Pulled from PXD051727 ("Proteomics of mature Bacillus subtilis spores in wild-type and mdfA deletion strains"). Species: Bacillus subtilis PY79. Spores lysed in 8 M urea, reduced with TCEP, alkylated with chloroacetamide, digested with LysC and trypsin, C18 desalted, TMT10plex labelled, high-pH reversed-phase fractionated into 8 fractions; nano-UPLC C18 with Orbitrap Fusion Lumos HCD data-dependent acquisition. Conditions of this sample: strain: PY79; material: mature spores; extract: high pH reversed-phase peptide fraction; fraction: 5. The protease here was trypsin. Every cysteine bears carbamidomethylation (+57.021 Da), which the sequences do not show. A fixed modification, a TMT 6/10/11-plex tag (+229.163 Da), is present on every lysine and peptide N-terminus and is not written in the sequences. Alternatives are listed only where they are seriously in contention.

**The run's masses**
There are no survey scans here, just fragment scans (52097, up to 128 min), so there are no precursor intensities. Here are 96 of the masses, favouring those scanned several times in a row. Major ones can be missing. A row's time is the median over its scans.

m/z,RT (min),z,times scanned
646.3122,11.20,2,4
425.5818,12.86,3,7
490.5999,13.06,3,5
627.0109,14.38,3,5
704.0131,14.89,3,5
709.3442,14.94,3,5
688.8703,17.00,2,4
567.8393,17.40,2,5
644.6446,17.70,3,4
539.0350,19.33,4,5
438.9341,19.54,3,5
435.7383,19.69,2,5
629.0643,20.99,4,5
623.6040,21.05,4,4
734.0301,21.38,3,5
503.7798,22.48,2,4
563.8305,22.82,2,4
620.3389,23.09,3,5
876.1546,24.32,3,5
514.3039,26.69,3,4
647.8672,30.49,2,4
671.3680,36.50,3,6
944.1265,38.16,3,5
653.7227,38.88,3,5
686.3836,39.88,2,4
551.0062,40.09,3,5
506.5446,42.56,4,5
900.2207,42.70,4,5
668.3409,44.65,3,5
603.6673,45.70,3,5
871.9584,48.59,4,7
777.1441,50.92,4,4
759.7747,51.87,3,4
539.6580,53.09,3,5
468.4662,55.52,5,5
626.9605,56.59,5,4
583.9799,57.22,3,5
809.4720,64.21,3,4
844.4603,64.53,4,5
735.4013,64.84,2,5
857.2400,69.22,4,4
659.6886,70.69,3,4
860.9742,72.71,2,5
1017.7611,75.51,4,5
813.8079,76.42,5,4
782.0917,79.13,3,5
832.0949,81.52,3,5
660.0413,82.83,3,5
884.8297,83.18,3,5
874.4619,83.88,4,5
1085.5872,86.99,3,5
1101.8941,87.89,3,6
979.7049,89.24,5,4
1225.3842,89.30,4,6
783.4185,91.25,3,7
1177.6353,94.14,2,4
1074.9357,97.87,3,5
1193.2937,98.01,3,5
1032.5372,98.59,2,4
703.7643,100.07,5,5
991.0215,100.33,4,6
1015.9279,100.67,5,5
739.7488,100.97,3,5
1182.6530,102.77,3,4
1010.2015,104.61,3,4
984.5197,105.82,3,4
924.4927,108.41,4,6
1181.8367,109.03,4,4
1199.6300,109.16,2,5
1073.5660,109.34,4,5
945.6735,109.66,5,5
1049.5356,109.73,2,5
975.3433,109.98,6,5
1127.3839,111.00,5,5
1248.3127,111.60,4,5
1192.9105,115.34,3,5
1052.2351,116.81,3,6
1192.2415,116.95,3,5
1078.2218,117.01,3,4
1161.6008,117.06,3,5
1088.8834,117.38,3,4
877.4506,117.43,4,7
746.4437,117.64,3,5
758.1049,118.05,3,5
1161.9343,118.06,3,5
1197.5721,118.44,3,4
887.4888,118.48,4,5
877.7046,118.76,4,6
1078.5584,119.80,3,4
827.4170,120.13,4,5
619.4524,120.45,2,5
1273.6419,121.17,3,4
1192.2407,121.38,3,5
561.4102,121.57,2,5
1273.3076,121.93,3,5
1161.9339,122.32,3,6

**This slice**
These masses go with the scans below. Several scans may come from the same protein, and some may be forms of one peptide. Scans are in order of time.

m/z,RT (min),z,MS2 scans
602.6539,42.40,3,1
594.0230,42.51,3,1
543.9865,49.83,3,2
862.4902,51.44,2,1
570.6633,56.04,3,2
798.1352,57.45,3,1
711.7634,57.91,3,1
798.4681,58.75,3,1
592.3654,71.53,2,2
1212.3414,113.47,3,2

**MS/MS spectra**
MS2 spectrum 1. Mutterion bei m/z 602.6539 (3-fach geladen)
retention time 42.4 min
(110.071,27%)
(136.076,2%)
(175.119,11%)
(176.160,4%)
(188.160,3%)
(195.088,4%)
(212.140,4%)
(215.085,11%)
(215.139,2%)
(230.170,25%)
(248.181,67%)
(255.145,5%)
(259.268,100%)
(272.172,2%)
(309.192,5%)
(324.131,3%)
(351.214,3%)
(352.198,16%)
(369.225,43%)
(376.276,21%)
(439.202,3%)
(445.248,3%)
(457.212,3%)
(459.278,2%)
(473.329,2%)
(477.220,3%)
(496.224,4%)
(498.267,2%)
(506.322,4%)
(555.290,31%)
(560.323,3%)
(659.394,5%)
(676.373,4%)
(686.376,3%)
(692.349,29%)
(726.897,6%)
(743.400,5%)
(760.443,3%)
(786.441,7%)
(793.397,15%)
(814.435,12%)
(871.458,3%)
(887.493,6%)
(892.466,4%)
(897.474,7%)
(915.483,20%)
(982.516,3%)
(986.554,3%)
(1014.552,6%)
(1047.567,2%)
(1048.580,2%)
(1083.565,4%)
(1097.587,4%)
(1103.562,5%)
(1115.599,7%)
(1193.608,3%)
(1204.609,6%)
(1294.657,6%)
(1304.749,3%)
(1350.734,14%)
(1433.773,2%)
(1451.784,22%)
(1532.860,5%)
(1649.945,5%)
Peptide: CVITGAT(-18.01)VTHGEPPR (confidence 85%)
Peak labels:
- 175.119: y1+
- 272.172: y2+
- 369.225: y3+
- 498.267: y4+
- 555.290: y5+
- 692.349: y6+
- 793.397: y7+
- 892.466: y8+
- 1103.562: y11+
- 1204.609: y12+
- 255.145: y2-NH3+
- 351.214: y3-H2O+
- 352.198: y3-NH3+
- 324.131: HGE internal
- 110.071: imm H
- 230.170: whole tag

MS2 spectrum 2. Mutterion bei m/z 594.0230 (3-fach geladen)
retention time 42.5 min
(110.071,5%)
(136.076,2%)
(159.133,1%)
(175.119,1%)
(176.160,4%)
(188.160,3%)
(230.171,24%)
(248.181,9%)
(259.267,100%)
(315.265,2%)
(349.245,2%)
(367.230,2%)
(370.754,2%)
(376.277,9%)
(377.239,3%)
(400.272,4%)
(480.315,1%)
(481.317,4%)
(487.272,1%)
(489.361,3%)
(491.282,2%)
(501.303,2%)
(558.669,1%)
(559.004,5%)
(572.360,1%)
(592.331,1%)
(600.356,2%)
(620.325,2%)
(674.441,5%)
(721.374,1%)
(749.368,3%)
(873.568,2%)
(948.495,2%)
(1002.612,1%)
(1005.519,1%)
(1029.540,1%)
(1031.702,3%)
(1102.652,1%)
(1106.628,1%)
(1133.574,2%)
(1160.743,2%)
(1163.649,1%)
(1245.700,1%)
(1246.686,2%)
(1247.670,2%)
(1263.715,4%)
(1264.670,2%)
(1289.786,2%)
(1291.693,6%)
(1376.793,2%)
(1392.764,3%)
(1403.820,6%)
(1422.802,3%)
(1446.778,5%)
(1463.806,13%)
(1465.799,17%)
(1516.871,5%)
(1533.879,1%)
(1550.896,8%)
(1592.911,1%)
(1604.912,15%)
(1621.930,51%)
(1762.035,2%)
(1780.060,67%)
Peptide: FNEEKGQLK (confidence 90%)
Peak labels:
- 376.277: y1+
- 489.361: y2+
- 674.441: y4+
- 1031.702: y5+
- 1160.743: y6+
- 1289.786: y7+
- 1403.820: y8+
- 377.239: b1+
- 491.282: b2+
- 620.325: b3+
- 749.368: b4+
- 1106.628: b5+
- 1163.649: b6+
- 572.360: y6-NH3++
- 349.245: a1+
- 592.331: a3+
- 721.374: a4+
- 1780.060: prec+
- 230.171: whole tag

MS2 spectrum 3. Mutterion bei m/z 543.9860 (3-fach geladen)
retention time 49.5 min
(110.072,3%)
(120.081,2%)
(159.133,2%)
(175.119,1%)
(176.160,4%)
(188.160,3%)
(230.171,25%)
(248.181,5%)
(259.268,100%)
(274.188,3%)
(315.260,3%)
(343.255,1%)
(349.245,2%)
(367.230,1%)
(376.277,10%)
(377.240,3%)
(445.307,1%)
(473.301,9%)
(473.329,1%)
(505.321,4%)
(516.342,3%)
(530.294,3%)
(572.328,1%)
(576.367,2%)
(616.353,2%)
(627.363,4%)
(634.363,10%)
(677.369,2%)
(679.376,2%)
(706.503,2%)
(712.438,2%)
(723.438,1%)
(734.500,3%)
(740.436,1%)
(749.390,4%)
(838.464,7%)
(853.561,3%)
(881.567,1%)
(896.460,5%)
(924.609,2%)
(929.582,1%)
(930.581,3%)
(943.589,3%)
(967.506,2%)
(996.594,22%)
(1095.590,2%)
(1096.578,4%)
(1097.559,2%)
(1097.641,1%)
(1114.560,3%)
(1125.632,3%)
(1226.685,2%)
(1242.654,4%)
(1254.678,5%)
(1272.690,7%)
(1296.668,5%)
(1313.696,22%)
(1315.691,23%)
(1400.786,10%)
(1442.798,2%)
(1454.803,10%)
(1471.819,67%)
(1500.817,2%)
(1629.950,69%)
Peptide: FKFN(+0.98)EEK (confidence 99%)
Peak labels:
- 376.277: y1+
- 505.321: y2+
- 634.363: y3+
- 749.390: y4+
- 896.460: y5+
- 627.363: y6++
- 377.240: b1+
- 734.500: b2+
- 881.567: b3+
- 996.594: b4+
- 1125.632: b5+
- 1254.678: b6+
- 616.353: y3-H2O+
- 349.245: a1+
- 706.503: a2+
- 1097.641: a5+
- 1226.685: a6+
- 1629.950: prec+
- 120.081: imm F
- 230.171: whole tag

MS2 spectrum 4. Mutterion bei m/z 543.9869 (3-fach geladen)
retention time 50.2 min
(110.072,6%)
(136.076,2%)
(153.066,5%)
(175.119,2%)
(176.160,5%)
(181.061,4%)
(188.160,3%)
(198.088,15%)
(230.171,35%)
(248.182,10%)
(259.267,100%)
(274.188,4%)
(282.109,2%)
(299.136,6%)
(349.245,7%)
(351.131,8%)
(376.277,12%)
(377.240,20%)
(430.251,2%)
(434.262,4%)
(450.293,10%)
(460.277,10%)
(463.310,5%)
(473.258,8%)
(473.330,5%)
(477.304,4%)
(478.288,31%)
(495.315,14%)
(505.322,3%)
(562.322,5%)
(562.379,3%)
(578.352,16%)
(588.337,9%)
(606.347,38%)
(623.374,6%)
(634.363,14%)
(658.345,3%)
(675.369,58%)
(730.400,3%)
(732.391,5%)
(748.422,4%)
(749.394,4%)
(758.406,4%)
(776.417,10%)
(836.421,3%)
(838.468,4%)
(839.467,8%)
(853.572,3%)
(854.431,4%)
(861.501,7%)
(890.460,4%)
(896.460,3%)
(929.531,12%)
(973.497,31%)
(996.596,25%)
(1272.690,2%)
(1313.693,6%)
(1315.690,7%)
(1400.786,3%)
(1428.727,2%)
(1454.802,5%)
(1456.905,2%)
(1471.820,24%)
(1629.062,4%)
Same precursor as scan 3. Shared peaks include scan 3's b1+, b4+, y1+, y2+, y3+, y4+ and y5+.
Peptide: FKFN(+0.98)EEK (confidence 90%)
Peak labels:
- 376.277: y1+
- 505.322: y2+
- 634.363: y3+
- 749.394: y4+
- 896.460: y5+
- 377.240: b1+
- 996.596: b4+
- 349.245: a1+
- 853.572: a3+
- 230.171: whole tag

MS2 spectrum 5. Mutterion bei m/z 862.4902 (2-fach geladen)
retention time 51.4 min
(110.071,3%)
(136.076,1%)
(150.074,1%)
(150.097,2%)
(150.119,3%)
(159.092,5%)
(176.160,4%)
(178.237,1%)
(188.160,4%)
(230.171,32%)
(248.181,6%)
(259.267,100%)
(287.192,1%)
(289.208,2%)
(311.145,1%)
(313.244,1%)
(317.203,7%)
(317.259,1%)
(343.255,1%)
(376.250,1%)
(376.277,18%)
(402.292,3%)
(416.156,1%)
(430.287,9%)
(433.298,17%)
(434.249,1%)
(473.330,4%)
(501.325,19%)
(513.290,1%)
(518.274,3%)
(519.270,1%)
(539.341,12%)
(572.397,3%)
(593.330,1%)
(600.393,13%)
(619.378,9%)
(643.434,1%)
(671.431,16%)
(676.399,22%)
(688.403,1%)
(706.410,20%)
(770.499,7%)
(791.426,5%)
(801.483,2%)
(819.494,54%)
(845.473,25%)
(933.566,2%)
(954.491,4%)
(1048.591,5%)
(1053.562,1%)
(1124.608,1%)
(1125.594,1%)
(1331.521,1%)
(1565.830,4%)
Peptide: SLAVAVYN(+0.98)HYK (confidence 99%)
Peak labels:
- 376.277: y1+
- 539.341: y2+
- 676.399: y3+
- 791.426: y4+
- 954.491: y5+
- 1053.562: y6+
- 317.203: b1+
- 430.287: b2+
- 501.325: b3+
- 600.393: b4+
- 671.431: b5+
- 770.499: b6+
- 933.566: b7+
- 1048.591: b8+
- 593.330: b9++
- 289.208: a1+
- 402.292: a2+
- 473.330: a3+
- 572.397: a4+
- 643.434: a5+
- 416.156: YN(+0.98)H internal
- 110.071: imm H
- 136.076: imm Y
- 230.171: whole tag

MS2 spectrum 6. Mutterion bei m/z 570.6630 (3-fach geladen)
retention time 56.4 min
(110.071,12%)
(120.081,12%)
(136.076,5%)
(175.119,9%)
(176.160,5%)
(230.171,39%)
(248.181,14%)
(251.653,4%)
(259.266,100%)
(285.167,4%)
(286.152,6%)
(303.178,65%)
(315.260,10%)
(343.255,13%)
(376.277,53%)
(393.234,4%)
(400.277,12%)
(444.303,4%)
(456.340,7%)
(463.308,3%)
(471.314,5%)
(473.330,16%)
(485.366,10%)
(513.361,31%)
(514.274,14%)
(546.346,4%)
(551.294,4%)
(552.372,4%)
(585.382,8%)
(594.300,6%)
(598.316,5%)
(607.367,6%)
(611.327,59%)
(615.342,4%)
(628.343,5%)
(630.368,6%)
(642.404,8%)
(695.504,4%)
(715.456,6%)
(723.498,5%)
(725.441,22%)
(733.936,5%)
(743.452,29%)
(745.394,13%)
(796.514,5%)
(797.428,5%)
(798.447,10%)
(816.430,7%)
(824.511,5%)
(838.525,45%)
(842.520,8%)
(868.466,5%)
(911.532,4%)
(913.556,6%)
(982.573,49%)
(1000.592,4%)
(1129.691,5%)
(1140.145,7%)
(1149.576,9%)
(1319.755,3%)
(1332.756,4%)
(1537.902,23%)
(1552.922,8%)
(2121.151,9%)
Peptide: ILEGTVASVPPQGGR (confidence 99%)
Peak labels:
- 175.119: y1+
- 514.274: y5+
- 611.327: y6+
- 797.428: y8+
- 868.466: y9+
- 343.255: b1+
- 456.340: b2+
- 585.382: b3+
- 642.404: b4+
- 743.452: b5+
- 842.520: b6+
- 913.556: b7+
- 1000.592: b8+
- 594.300: y6-NH3+
- 725.441: b5-H2O+
- 824.511: b6-H2O+
- 982.573: b8-H2O+
- 315.260: a1+
- 715.456: a5+
- 230.171: whole tag
Probably co-isolated: LGLPLDQR/2 at m/z 570.85, with y2+ 303.178, b2+ 400.277, b3+ 513.361, y5+ 628.343, b5+ 723.498, y7+ 798.447, b6+ 838.525

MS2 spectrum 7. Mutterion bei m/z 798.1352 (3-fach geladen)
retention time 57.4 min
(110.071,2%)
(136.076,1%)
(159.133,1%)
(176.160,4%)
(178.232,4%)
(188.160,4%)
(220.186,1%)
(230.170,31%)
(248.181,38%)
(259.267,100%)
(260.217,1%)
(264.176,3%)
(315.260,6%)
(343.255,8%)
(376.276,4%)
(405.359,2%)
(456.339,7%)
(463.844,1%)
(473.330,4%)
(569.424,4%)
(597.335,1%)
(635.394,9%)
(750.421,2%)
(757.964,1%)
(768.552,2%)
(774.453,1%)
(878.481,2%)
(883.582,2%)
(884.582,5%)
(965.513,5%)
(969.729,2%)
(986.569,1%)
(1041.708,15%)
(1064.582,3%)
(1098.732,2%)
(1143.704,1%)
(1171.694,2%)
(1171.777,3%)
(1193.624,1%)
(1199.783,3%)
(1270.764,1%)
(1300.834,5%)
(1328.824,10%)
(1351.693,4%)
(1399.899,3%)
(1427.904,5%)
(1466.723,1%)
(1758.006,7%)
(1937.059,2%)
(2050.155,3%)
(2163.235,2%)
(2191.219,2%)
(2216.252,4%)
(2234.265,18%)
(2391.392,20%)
Peptide: LLLKDGTEVSQDKTSA (confidence 99%)
Peak labels:
- 635.394: y4+
- 750.421: y5+
- 878.481: y6+
- 965.513: y7+
- 1064.582: y8+
- 1193.624: y9+
- 1351.693: y11+
- 1466.723: y12+
- 1937.059: y14+
- 2050.155: y15+
- 343.255: b1+
- 456.339: b2+
- 569.424: b3+
- 463.844: b4++
- 1041.708: b5+
- 1098.732: b6+
- 1199.783: b7+
- 1328.824: b8+
- 757.964: b10++
- 1758.006: b12+
- 315.260: a1+
- 1171.777: a7+
- 1300.834: a8+
- 230.170: whole tag

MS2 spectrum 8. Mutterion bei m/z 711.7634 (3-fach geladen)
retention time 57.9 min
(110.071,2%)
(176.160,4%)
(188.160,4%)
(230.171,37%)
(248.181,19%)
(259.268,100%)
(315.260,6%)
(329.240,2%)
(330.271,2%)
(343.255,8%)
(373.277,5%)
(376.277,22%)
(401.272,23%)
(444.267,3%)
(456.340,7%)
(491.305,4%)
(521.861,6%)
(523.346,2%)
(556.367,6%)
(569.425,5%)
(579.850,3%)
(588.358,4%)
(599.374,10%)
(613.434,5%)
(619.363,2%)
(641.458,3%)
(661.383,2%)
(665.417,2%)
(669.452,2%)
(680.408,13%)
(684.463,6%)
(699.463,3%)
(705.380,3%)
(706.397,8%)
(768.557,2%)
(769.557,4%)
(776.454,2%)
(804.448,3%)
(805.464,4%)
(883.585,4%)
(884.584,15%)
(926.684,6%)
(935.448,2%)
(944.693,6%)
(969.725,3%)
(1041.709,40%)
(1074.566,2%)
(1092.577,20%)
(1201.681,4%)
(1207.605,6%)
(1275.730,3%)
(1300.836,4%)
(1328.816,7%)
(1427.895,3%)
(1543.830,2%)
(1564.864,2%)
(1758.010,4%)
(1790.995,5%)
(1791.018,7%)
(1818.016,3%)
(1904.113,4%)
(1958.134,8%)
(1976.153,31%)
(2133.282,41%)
Compared with scan 7, this peptide measures about 259.12 Da lighter. The peaks in common include scan 7's b1+, b2+, b3+, b5+, b8+ and b12+. Shifted by that mass: scan 7's y4+ to 376.277 (y1+ here), y5+ to 491.305 (y2+ here), y6+ to 619.363 (y3+ here), y7+ to 706.397 (y4+ here), y8+ to 805.464 (y5+ here).
Peptide: LLLKDGTEVSQDK (confidence 99%)
Peak labels:
- 376.277: y1+
- 491.305: y2+
- 619.363: y3+
- 706.397: y4+
- 805.464: y5+
- 1092.577: y8+
- 1207.605: y9+
- 1564.864: y10+
- 1791.018: y12+
- 343.255: b1+
- 456.340: b2+
- 569.425: b3+
- 926.684: b4+
- 1041.709: b5+
- 1328.816: b8+
- 1427.895: b9+
- 1758.010: b12+
- 1074.566: y8-H2O+
- 315.260: a1+
- 1300.836: a8+
- 2133.282: prec+
- 699.463: LLKD internal
- 230.171: whole tag

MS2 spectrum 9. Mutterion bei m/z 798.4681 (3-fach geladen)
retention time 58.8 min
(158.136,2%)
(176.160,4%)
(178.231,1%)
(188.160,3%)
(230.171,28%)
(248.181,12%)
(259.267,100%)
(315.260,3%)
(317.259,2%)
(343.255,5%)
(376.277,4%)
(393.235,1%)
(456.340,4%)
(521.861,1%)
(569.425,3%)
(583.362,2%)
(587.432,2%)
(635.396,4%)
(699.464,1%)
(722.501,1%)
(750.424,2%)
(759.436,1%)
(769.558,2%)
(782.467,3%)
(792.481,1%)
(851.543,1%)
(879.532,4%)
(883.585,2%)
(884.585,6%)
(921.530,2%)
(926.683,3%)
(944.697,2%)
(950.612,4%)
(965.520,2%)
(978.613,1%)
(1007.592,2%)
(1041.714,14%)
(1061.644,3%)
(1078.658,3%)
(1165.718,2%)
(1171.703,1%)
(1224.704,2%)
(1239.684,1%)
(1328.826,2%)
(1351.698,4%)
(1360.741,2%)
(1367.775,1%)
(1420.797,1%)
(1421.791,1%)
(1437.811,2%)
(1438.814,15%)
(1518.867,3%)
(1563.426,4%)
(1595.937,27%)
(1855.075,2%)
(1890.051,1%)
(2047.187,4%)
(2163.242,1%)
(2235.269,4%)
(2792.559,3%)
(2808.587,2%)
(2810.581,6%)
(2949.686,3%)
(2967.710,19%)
Peptide: LLLKDGTEVSQDKTSA at M+1 (confidence 90%)
Peak labels:
- 635.396: y4+
- 750.424: y5+
- 965.520: y7+
- 1351.698: y11+
- 343.255: b1+
- 456.340: b2+
- 569.425: b3+
- 926.683: b4+
- 1041.714: b5+
- 1328.826: b8+
- 315.260: a1+
- 230.171: whole tag

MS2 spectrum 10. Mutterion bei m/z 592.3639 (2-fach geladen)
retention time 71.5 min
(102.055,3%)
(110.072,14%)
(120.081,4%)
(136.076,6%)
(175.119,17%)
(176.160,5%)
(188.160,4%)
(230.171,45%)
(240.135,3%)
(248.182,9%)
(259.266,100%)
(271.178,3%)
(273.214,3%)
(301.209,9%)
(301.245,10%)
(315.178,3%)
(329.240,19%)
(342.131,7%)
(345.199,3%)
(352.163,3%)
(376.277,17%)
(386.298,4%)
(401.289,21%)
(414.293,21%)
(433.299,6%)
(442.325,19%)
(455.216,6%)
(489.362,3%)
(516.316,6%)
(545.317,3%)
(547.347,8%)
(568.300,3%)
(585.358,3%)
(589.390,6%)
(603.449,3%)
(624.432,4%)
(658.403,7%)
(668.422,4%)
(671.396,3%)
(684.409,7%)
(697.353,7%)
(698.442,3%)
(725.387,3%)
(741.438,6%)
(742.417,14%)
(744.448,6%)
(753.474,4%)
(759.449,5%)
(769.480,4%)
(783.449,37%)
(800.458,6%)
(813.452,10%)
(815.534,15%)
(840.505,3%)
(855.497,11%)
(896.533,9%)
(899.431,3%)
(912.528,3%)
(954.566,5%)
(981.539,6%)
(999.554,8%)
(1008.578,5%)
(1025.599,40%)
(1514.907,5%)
Peptide: VLPEDLLR (confidence 99%)
Peak labels:
- 175.119: y1+
- 401.289: y3+
- 516.316: y4+
- 742.417: y6+
- 855.497: y7+
- 329.240: b1+
- 442.325: b2+
- 668.422: b4+
- 783.449: b5+
- 896.533: b6+
- 271.178: y2-NH3+
- 725.387: y6-NH3+
- 301.245: a1+
- 342.131: PED internal
- 455.216: LPED internal
- 568.300: PEDLL internal
- 102.055: imm E
- 230.171: whole tag

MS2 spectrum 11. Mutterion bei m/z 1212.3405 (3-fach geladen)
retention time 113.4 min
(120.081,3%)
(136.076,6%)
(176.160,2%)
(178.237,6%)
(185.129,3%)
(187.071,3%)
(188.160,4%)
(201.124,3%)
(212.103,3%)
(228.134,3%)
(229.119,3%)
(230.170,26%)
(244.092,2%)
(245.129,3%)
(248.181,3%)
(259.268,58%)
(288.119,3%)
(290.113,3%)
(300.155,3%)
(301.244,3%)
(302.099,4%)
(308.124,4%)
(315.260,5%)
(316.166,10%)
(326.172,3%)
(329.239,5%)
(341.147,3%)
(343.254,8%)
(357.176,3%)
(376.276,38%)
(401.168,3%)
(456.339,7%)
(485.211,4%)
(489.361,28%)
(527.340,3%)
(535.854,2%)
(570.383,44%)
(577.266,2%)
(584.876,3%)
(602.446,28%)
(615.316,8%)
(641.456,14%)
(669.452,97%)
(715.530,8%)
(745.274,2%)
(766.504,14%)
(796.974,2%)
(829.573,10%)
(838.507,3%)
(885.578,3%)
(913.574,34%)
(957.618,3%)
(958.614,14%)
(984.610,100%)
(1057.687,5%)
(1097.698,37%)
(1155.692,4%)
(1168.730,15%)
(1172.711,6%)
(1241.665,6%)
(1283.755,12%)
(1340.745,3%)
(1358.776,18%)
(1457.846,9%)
Peptide: ILNVPFAIADATSLTEAGYVGEDVENILLK at M+1 (confidence 99%)
Peak labels:
- 376.276: y1+
- 489.361: y2+
- 602.446: y3+
- 715.530: y4+
- 829.573: y5+
- 958.614: y6+
- 1057.687: y7+
- 1172.711: y8+
- 1358.776: y10+
- 1457.846: y11+
- 343.254: b1+
- 456.339: b2+
- 570.383: b3+
- 669.452: b4+
- 766.504: b5+
- 913.574: b6+
- 984.610: b7+
- 1097.698: b8+
- 1168.730: b9+
- 1283.755: b10+
- 1155.692: y8-NH3+
- 315.260: a1+
- 641.456: a4+
- 885.578: a6+
- 185.129: AI internal
- 187.071: AD internal
- 201.124: SL internal
- 228.134: LN internal
- 229.119: VE internal
- 244.092: EN internal
- 245.129: PF internal
- 288.119: DAT internal
- 300.155: IAD internal
- 302.099: GED internal
- 316.166: PFA internal
- 357.176: ENI internal
- 401.168: VGED internal
- 615.316: PFAIAD internal
- 120.081: imm F
- 136.076: imm Y
- 230.170: whole tag

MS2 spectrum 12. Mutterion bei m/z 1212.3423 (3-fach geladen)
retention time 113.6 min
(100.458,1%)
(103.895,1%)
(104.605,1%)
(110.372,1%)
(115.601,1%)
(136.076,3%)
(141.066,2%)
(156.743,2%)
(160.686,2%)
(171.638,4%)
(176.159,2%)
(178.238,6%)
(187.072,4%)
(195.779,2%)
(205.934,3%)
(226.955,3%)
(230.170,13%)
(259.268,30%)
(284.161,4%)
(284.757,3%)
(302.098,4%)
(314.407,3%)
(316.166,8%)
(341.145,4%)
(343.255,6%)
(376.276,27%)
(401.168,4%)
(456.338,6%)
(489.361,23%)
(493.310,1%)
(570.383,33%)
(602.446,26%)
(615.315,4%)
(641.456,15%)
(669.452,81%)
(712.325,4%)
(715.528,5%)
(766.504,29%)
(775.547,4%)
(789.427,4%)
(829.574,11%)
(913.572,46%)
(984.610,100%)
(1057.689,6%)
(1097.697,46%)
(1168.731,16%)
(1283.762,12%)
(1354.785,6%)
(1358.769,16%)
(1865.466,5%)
Peptide: ILNVPFAIADATSLTEAGYVGEDVENILLK at M+1 (confidence 99%)
Peak labels:
- 376.276: y1+
- 489.361: y2+
- 602.446: y3+
- 715.528: y4+
- 829.574: y5+
- 1057.689: y7+
- 1358.769: y10+
- 343.255: b1+
- 456.338: b2+
- 570.383: b3+
- 669.452: b4+
- 766.504: b5+
- 913.572: b6+
- 984.610: b7+
- 1097.697: b8+
- 1168.731: b9+
- 1283.762: b10+
- 1354.785: b11+
- 641.456: a4+
- 187.072: AD internal
- 302.098: GED internal
- 316.166: PFA internal
- 401.168: VGED internal
- 615.315: PFAIAD internal
- 136.076: imm Y
- 230.170: whole tag

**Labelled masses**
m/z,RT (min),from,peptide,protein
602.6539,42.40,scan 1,CVITGAT(-18.01)VTHGEPPR,clpX
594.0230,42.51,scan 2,FNEEKGQLK,clpX
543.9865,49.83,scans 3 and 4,FKFN(+0.98)EEK,clpX
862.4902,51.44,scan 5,SLAVAVYN(+0.98)HYK,clpX
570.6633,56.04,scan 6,ILEGTVASVPPQGGR,clpX
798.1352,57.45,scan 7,LLLKDGTEVSQDKTSA,clpX
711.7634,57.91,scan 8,LLLKDGTEVSQDK,clpX
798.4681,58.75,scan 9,LLLKDGTEVSQDKTSA at M+1,clpX
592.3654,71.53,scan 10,VLPEDLLR,clpX
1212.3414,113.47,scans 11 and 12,ILNVPFAIADATSLTEAGYVGEDVENILLK at M+1,clpX

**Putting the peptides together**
- Scans 1, 2, 3, 4, 5, 6, 7, 8, 9, 10, 11 and 12: 9 peptides of ATP-dependent Clp protease ATP-binding subunit ClpX (clpX, P50866). These scans cover residues 2-12, 84-94, 132-161, 211-225, 284-291 and 390-420 of its 420 residues.